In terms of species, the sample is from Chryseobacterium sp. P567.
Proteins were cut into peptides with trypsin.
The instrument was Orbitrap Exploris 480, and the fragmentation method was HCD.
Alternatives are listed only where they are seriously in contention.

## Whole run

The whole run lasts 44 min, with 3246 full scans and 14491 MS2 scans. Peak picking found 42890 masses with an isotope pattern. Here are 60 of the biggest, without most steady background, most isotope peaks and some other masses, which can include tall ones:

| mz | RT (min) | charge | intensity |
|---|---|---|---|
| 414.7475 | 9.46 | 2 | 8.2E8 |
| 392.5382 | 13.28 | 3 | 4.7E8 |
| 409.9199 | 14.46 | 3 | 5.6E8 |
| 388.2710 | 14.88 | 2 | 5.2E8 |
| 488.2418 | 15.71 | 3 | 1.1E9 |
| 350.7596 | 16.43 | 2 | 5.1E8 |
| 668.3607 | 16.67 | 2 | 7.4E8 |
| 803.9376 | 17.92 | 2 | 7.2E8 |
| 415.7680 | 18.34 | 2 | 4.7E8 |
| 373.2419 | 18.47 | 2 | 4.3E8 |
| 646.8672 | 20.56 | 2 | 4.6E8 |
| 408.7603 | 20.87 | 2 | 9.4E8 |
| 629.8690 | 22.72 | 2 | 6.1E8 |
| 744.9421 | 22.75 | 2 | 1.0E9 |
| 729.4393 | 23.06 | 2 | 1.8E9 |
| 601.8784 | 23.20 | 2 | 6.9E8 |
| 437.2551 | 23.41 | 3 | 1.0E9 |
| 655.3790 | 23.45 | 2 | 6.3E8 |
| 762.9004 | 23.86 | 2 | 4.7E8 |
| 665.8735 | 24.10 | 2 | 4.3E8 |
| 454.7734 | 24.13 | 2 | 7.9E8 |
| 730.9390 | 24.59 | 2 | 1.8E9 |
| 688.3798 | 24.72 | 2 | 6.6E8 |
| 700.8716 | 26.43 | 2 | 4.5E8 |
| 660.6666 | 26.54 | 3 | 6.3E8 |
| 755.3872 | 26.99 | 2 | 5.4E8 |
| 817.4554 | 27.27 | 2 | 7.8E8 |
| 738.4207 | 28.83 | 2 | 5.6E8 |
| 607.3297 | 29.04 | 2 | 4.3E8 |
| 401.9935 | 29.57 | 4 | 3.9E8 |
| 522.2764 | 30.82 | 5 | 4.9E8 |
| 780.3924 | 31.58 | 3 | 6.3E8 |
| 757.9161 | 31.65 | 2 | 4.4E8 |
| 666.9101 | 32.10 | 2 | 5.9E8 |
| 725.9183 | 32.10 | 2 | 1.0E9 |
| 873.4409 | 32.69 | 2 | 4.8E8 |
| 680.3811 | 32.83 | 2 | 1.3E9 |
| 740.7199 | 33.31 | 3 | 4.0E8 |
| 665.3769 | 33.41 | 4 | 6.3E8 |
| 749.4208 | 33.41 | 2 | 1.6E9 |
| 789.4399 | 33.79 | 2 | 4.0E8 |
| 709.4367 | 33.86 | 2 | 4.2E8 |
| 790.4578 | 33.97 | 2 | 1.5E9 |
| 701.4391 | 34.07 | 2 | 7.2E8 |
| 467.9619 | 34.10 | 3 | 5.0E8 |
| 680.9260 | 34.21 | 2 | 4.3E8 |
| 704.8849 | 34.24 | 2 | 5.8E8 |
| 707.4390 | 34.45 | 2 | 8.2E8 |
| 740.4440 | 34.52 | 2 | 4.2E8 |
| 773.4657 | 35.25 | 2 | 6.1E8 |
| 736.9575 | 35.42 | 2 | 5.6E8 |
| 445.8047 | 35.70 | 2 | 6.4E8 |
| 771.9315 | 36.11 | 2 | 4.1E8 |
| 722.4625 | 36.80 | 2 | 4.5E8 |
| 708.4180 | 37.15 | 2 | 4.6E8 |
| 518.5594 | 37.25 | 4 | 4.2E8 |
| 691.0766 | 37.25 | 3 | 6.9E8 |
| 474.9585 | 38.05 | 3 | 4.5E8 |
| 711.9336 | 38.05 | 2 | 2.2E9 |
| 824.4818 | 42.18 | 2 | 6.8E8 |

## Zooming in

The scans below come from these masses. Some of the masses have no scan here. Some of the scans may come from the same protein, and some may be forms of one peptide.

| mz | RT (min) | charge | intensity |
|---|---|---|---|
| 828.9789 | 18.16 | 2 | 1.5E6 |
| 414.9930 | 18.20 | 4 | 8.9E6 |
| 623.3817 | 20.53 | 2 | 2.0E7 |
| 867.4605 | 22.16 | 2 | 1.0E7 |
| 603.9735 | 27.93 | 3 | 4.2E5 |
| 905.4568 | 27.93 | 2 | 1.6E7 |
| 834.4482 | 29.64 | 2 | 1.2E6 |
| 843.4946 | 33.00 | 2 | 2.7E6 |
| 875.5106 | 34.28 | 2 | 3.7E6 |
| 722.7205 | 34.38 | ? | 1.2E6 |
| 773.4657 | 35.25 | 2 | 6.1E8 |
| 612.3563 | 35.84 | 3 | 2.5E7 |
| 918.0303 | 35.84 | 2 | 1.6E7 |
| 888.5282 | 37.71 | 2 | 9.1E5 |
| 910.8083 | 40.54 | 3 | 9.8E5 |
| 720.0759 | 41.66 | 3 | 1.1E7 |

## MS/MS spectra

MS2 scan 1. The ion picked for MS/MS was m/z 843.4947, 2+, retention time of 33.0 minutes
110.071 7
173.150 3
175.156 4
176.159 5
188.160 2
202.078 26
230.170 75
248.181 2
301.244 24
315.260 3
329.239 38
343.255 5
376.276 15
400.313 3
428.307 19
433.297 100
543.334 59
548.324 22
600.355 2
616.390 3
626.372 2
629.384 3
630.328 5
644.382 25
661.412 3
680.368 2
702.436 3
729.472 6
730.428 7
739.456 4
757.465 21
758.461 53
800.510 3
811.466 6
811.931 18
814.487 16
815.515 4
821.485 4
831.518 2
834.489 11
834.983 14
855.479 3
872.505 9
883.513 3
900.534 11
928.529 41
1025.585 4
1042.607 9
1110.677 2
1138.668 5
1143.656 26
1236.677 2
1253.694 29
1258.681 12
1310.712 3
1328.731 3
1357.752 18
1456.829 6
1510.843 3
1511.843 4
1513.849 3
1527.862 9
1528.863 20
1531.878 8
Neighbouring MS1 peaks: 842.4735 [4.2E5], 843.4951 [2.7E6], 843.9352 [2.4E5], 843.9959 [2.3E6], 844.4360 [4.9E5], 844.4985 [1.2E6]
Marked peaks:
433.297	y2
230.170	intact tag
543.334	b3
758.461	y5
928.529	b7
329.239	b1
1253.694	b10
1143.656	y9
644.382	b4
301.244	a1
548.324	y3
757.465	b5
428.307	b2
1357.752	y11
814.487	b6
376.276	y1
834.983	precursor-NH3(2+)
1258.681	y10
900.534	a7
834.489	precursor-H2O(2+)
872.505	y6
1042.607	y8
729.472	a5
1138.668	b9
1025.585	b8
739.456	b5-H2O
855.479	y6-NH3
400.313	a2
1310.712	b11
661.412	y4
616.390	a4
626.372	b4-H2O
1110.677	a9
1236.677	b10-NH3
What it could be:
#1 [+229.1629]-VVDTLGNPIDGK[+229.1629] [99%]

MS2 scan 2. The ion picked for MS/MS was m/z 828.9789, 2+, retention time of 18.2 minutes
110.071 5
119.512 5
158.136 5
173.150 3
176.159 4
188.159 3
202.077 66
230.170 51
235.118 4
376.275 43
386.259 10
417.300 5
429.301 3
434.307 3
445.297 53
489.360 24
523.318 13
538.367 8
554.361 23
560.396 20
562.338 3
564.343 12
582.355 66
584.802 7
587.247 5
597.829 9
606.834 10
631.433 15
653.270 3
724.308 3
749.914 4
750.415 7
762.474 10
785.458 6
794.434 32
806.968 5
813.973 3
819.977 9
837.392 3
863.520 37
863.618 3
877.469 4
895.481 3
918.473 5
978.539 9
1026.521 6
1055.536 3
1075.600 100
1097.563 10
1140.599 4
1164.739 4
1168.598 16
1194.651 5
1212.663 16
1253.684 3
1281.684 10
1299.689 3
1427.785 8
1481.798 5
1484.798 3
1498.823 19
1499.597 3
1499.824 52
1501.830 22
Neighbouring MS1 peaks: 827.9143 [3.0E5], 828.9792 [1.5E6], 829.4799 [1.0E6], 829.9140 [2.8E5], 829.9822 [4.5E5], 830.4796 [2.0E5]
Marked peaks:
1075.600	y8
582.355	b3
445.297	b2
230.170	intact tag
376.275	y1
863.520	y6
794.434	b5
489.360	y2
554.361	a3
560.396	y3
1212.663	y9
1168.598	b9
631.433	y4
564.343	b3-H2O
606.834	y9(2+)
762.474	y5
1281.684	b10
1097.563	b8
978.539	y7
597.829	y9-H2O(2+)
819.977	precursor-H2O(2+)
584.802	b9(2+)
1026.521	b7
785.458	y10(2+)
110.071	imm. H
587.247	int(PDTMAA)
417.300	a2
1194.651	y9-H2O
1140.599	a9
235.118	int(HP)
877.469	b6-H2O
1253.684	a10
895.481	b6
What it could be:
#1 SK[+229.1629]HPDTMAAIK[+229.1629] [99%]

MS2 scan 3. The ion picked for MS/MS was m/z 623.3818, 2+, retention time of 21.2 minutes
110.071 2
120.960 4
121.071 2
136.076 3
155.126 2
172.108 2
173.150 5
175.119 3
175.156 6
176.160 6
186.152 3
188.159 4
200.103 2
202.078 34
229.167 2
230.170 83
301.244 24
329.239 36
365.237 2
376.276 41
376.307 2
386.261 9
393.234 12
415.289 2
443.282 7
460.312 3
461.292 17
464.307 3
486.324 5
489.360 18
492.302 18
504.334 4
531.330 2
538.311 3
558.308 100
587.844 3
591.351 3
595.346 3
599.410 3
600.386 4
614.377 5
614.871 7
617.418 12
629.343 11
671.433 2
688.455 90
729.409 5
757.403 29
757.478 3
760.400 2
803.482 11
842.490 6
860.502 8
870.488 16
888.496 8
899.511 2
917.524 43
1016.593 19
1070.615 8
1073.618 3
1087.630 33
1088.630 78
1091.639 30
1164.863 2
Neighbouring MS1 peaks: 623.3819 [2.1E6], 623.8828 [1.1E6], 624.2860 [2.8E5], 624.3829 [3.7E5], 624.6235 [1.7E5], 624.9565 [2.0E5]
Marked peaks:
558.308	b4
688.455	y4
230.170	intact tag
917.524	y7
376.276	y1
329.239	b1
757.403	b6
301.244	a1
489.360	y2
870.488	b7
617.418	y3
629.343	b5
803.482	y5
386.261	b2
860.502	y6
614.871	precursor-NH3(2+)
443.282	b3
842.490	a7
614.377	precursor-H2O(2+)
729.409	a6
600.386	y3-NH3
599.410	y3-H2O
415.289	a3
200.103	int(AQ)
671.433	y4-NH3
172.108	int(AQ-CO)
What it could be:
#1 [+229.1629]-VGGN[+0.9840]AQIK[+229.1629] [99%]

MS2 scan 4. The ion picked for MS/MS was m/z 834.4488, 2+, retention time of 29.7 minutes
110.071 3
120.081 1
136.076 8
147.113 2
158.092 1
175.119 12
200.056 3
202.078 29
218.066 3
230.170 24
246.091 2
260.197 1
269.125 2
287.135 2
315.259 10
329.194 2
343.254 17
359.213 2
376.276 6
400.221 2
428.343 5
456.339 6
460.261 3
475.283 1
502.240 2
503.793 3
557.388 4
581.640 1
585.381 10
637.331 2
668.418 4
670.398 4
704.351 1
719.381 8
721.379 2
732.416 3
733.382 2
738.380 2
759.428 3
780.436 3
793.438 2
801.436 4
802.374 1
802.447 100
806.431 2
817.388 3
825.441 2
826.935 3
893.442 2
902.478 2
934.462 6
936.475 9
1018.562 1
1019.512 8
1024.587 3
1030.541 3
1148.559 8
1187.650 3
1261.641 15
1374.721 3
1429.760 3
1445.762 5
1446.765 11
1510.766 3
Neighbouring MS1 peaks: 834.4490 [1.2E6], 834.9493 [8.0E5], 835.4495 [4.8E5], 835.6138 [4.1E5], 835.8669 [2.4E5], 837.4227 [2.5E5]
Marked peaks:
802.447	precursor-CH4SO(2+)
230.170	intact tag
343.254	b1
1261.641	y11-CH4SO
175.119	y1
315.259	a1
585.381	b3
936.475	y8
1148.559	y10-CH4SO
136.076	imm. Y
1019.512	y9-CH4SO
456.339	b2
428.343	a2
668.418	b4-CH4SO
557.388	a3
732.416	b4
1024.587	b8-CH4SO
1187.650	b9-CH4SO
738.380	y6
637.331	y5
287.135	y2-NH3
400.221	y3-NH3
825.441	precursor-H2O(2+)
158.092	y1-NH3
What it could be:
#1 [+229.1629]-IIEM[+15.9949]PTTGYIER [99%]

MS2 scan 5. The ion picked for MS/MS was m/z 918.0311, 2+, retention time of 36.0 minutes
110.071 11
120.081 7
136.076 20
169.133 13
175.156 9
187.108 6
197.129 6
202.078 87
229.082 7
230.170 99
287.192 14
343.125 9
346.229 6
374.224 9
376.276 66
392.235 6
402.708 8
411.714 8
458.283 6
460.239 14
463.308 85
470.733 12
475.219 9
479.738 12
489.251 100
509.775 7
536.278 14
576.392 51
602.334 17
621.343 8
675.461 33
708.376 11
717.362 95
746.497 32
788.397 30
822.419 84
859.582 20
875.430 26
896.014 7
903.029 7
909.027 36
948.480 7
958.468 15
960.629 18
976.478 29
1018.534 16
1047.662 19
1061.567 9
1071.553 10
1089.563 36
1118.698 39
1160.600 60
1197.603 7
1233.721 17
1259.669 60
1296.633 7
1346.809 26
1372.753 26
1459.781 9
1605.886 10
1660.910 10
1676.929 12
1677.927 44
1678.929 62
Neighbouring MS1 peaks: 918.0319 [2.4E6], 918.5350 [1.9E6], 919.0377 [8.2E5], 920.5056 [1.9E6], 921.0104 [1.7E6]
Marked peaks:
489.251	b3
230.170	intact tag
717.362	b5
463.308	y2
376.276	y1
1259.669	b11
1160.600	b10
576.392	y3
1118.698	y9
909.027	precursor-H2O(2+)
1089.563	b9
675.461	y4
746.497	y5
788.397	b6
976.478	b8
1346.809	y11
1372.753	b12
875.430	b7
859.582	y6
1047.662	y8
960.629	y7
1233.721	y10
602.334	b4
958.468	b8-H2O
287.192	b1
1071.553	b9-H2O
1061.567	a9
374.224	b2
1459.781	b13
948.480	a8
346.229	a2
What it could be:
#1 [+229.1629]-GSDLDASTLAVISK[+229.1629] [99%]

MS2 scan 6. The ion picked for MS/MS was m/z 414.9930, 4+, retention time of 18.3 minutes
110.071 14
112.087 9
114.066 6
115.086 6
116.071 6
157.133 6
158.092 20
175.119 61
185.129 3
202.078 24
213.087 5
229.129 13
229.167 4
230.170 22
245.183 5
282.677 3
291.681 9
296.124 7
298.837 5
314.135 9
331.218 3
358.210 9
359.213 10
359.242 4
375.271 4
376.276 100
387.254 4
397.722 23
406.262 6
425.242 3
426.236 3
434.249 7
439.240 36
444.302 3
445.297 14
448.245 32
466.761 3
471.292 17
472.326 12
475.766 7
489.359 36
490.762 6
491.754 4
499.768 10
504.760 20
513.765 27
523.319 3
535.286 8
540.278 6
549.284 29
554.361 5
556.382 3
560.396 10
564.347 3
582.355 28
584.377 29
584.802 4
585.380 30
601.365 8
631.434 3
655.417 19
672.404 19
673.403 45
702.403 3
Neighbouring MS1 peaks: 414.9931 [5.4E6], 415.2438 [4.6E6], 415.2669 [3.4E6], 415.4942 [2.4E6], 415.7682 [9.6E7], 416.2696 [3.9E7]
Same neutral mass as scan 2, in a different charge state and at about the same time. The peaks in common include that scan's b2, b3, b9(2+), y1, y2, y3 and y4.
Marked peaks:
376.276	y1
439.240	b6-H2O(2+)
489.359	y2
448.245	b6(2+)
549.284	b8(2+)
582.355	b3
513.765	b7(2+)
397.722	b5(2+)
230.170	intact tag
504.760	b7-H2O(2+)
110.071	imm. H
445.297	b2
560.396	y3
291.681	b3(2+)
314.135	int(PDT)
296.124	int(PDT-H2O)
540.278	b8-H2O(2+)
157.133	int(AI-CO)
213.087	int(PD)
245.183	y2(2+)
554.361	a3
584.802	b9(2+)
564.347	b3-H2O
282.677	b3-H2O(2+)
185.129	int(AI)
631.434	y4
What it could be:
#1 SK[+229.1629]HPDTMAAIK[+229.1629] [99%]

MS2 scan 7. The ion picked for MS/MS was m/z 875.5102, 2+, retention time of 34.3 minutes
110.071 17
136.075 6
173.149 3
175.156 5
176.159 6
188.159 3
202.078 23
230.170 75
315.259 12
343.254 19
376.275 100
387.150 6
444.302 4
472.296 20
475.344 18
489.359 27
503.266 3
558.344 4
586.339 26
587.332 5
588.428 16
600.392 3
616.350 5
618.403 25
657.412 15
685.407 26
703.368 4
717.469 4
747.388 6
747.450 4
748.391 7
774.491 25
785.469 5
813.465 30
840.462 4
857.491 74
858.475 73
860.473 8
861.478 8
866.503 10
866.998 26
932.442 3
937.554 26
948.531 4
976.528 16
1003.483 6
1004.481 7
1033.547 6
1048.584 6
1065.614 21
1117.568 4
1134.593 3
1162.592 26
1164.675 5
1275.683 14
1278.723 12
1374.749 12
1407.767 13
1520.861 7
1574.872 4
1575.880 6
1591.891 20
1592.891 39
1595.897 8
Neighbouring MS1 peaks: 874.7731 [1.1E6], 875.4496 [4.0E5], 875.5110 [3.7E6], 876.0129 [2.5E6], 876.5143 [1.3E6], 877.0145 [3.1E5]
Marked peaks:
376.275	y1
230.170	intact tag
813.465	b5
866.998	precursor-NH3(2+)
685.407	b4
586.339	b3
937.554	y6
1162.592	b8
774.491	y5
1065.614	y7
472.296	b2
343.254	b1
475.344	y2
588.428	y3
976.528	b6
657.412	a4
1275.683	b9
1407.767	y10
1278.723	y9
1374.749	b10
315.259	a1
866.503	precursor-H2O(2+)
1048.584	y7-NH3
1033.547	b7
136.075	imm. Y
1164.675	y8
785.469	a5
444.302	a2
717.469	y4
558.344	a3
948.531	a6
1134.593	a8
What it could be:
#1 [+229.1629]-LENVQYGELVK[+229.1629] [99%]

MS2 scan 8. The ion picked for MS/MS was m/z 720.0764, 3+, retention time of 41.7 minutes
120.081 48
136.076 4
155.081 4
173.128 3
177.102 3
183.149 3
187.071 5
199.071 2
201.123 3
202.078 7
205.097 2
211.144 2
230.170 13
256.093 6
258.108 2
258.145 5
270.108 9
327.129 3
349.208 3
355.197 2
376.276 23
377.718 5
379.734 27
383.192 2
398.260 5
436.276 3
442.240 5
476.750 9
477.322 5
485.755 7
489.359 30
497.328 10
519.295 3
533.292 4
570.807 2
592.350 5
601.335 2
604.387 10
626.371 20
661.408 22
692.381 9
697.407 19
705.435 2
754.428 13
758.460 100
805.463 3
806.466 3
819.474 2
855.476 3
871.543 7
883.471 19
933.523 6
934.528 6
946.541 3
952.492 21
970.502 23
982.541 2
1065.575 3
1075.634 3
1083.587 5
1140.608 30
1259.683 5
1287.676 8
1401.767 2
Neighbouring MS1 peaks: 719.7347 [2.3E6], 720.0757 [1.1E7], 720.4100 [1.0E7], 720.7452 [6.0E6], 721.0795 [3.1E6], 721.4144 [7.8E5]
Marked peaks:
758.460	y5
120.081	imm. F
489.359	y2
1140.608	b10
379.734	y5(2+)
970.502	b8
376.276	y1
661.408	y4
952.492	b8-H2O
626.371	b4
697.407	b5
883.471	b7
754.428	b6
230.170	intact tag
497.328	b3
604.387	y3
270.108	int(PGD)
1287.676	b11
871.543	y6
187.071	int(GE)
1083.587	b9
258.145	int(SLG)
398.260	b2
1259.683	a11
155.081	int(PG)
201.123	int(SL)
1075.634	y8
177.102	int(GF-CO)
173.128	int(SL-CO)
1065.575	b9-H2O
855.476	a7
183.149	int(LP-CO)
436.276	y6(2+)
383.192	int(LPGD)
211.144	int(LP)
205.097	int(GF)
258.108	int(EAG)
What it could be:
#1 [+229.1629]-PAVEAGESLGFLPGDLK[+229.1629] [99%]

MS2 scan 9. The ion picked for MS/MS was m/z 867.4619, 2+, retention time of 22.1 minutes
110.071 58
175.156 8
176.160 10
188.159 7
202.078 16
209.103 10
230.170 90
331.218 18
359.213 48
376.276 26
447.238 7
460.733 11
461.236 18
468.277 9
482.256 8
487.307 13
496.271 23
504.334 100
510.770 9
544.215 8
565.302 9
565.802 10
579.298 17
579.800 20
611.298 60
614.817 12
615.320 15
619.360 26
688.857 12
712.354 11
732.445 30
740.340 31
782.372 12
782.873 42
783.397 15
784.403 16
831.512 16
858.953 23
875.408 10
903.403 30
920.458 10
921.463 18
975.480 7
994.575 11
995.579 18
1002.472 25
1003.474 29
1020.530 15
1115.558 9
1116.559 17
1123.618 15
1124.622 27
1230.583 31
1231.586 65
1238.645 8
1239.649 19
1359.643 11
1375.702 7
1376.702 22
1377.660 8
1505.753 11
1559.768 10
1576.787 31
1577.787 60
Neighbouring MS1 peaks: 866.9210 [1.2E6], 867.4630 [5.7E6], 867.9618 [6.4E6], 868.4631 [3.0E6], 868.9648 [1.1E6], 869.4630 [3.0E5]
Marked peaks:
504.334	y2
230.170	intact tag
611.298	b3
110.071	imm. H
359.213	b1
1230.583	b8
740.340	b4
903.403	b5
732.445	y4
1003.474	b6 iso1
376.276	y1
619.360	y3
1002.472	b6
496.271	b2
331.218	a1
831.512	y5
1123.618	y7
487.307	y2-NH3
994.575	y6
875.408	a5
1115.558	b7
468.277	a2
1238.645	y8
1375.702	y9
What it could be:
#1 [+229.1629]-EHDEYVLDQK[+229.1629] [99%]

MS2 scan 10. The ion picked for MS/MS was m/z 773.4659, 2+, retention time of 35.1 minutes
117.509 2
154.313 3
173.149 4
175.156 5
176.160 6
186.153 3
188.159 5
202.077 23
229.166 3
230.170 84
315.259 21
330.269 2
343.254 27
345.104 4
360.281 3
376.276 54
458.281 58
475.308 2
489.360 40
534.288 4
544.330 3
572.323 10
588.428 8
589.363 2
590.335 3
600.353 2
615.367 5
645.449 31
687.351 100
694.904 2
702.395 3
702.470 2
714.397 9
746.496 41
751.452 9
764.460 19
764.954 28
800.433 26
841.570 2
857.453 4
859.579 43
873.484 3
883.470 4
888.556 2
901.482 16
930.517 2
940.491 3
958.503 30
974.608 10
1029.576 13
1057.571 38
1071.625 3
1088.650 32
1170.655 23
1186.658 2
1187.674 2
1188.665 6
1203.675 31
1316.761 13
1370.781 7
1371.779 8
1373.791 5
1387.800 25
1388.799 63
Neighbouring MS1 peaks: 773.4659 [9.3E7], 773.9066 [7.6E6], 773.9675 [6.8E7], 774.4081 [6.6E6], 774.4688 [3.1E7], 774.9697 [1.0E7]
Marked peaks:
687.351	b4
230.170	intact tag
458.281	b2
376.276	y1
859.579	y6
746.496	y5
489.360	y2
1057.571	b8
1088.650	y8
645.449	y4
1203.675	y9
958.503	b7
764.954	precursor-NH3(2+)
343.254	b1
800.433	b5
1170.655	b9
315.259	a1
764.460	precursor-H2O(2+)
901.482	b6
1029.576	a8
974.608	y7
572.323	b3
588.428	y3
883.470	b6-H2O
345.104	int(DND)
940.491	b7-H2O
873.484	a6
544.330	a3
1071.625	y8-NH3
1186.658	y9-NH3
841.570	y6-H2O
What it could be:
#1 [+229.1629]-IDNDITGVLK[+229.1629] [99%]

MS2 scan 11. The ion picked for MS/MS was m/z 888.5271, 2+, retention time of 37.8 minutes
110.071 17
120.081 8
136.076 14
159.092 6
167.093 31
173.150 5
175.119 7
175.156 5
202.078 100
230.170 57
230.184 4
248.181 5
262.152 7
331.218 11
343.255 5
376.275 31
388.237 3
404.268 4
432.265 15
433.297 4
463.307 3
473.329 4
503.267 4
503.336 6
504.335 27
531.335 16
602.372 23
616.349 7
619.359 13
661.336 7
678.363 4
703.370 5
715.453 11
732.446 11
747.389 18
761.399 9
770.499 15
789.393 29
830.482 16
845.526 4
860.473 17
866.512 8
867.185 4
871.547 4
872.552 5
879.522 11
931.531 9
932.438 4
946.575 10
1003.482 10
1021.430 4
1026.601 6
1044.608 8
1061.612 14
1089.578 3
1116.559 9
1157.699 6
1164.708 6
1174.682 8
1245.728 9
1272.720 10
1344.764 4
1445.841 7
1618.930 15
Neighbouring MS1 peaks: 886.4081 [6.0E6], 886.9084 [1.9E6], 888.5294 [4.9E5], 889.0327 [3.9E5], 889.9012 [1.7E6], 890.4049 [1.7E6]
Marked peaks:
230.170	intact tag
376.275	y1
504.335	y2
602.372	b4
830.482	b6
531.335	b3
432.265	b2
1061.612	y7
619.359	y3
879.522	precursor-H2O(2+)
732.446	y4
331.218	b1
715.453	b5
1272.720	b10
946.575	y6
1245.728	y9
931.531	b7
1174.682	y8
1044.608	b8
1445.841	y11
1157.699	b9
1026.601	b8-H2O
503.336	a3
845.526	y5
404.268	a2
What it could be:
#1 [+229.1629]-TTVAIDTIIN[+0.9840]QK[+229.1629] [99%]

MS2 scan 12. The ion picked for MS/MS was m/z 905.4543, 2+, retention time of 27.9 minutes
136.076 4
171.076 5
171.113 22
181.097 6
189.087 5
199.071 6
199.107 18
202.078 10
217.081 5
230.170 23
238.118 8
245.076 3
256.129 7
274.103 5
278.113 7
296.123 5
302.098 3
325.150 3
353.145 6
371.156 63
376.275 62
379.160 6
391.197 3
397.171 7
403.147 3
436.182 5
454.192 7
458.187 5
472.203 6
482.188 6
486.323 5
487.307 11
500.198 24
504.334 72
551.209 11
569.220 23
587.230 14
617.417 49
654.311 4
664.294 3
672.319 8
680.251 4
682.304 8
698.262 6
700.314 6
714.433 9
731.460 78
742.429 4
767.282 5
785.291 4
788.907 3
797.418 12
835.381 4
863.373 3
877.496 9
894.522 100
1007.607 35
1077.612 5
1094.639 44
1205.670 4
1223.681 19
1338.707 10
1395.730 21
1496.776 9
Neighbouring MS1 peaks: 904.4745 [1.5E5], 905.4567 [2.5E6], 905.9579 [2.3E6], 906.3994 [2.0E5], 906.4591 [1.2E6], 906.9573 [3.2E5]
Marked peaks:
894.522	y5
731.460	y4
504.334	y2
371.156	int(PTGD)
376.275	y1
617.417	y3
1094.639	y7
1007.607	y6
500.198	int(PTGDE)
230.170	intact tag
569.220	b6-H2O
171.113	int(PT-CO)
1395.730	y10
1223.681	y8
199.107	int(PT)
587.230	b6
797.418	y12(2+)
487.307	y2-NH3
1338.707	y9
877.496	y5-NH3
1496.776	y11
714.433	y4-NH3
238.118	int(PTG-H2O)
397.171	b4-H2O
256.129	int(PTG)
278.113	int(YN)
454.192	b5-H2O
199.071	b2-H2O
181.097	int(PT-H2O)
472.203	b5
698.262	b7-H2O
296.123	b3-H2O
274.103	int(TGD)
189.087	a2
217.081	b2
486.323	y2-H2O
1077.612	y7-NH3
1205.670	y8-H2O
136.076	imm. Y
785.291	b8-H2O
788.907	y12-NH3(2+)
245.076	int(DE)
391.197	int(LYN)
302.098	int(GDE)
403.147	int(TGDE)
What it could be:
#1 ESPTGDESLYNLQK[+229.1629] [99%]

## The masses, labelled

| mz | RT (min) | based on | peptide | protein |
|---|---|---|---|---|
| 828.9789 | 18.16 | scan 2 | SK[+229.1629]HPDTMAAIK[+229.1629] | atpA |
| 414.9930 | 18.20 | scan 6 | SK[+229.1629]HPDTMAAIK[+229.1629] | atpA |
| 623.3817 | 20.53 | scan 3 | [+229.1629]-VGGN[+0.9840]AQIK[+229.1629] | atpA |
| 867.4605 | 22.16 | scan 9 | [+229.1629]-EHDEYVLDQK[+229.1629] | Thioredoxin (A0A411DMS5) |
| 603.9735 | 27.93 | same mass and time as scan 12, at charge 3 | ESPTGDESLYNLQK[+229.1629] | Thioredoxin (A0A411DMS5) |
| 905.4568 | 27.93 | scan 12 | ESPTGDESLYNLQK[+229.1629] | Thioredoxin (A0A411DMS5) |
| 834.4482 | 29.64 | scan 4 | [+229.1629]-IIEM[+15.9949]PTTGYIER | Thioredoxin (A0A411DMS5) |
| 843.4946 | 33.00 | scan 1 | [+229.1629]-VVDTLGNPIDGK[+229.1629] | atpA |
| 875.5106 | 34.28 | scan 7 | [+229.1629]-LENVQYGELVK[+229.1629] | atpA |
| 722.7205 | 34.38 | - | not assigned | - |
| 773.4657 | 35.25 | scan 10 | [+229.1629]-IDNDITGVLK[+229.1629] | atpA |
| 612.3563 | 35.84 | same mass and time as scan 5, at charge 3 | [+229.1629]-GSDLDASTLAVISK[+229.1629] | atpA |
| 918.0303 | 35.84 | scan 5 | [+229.1629]-GSDLDASTLAVISK[+229.1629] | atpA |
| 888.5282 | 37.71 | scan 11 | [+229.1629]-TTVAIDTIIN[+0.9840]QK[+229.1629] | atpA |
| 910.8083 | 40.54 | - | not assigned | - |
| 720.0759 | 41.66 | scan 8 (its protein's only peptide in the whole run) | [+229.1629]-PAVEAGESLGFLPGDLK[+229.1629] | PhoH-like protein (A0A411DI91) (rests on one peptide) |

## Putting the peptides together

- Scans 1, 2, 3, 5, 6, 7, 10 and 11: 7 peptides of ATP synthase subunit alpha (atpA, A0A411DI82, Chryseobacterium indologenes). These scans cover residues 45-55, 108-119, 178-189, 391-398, 424-437, 491-501 and 505-514 of its 525 residues.
- Scans 4, 9 and 12: 3 peptides of Thioredoxin (EU348_10945, A0A411DMS5, Chryseobacterium indologenes). These scans cover residues 62-71, 128-141 and 157-168 of its 187 residues.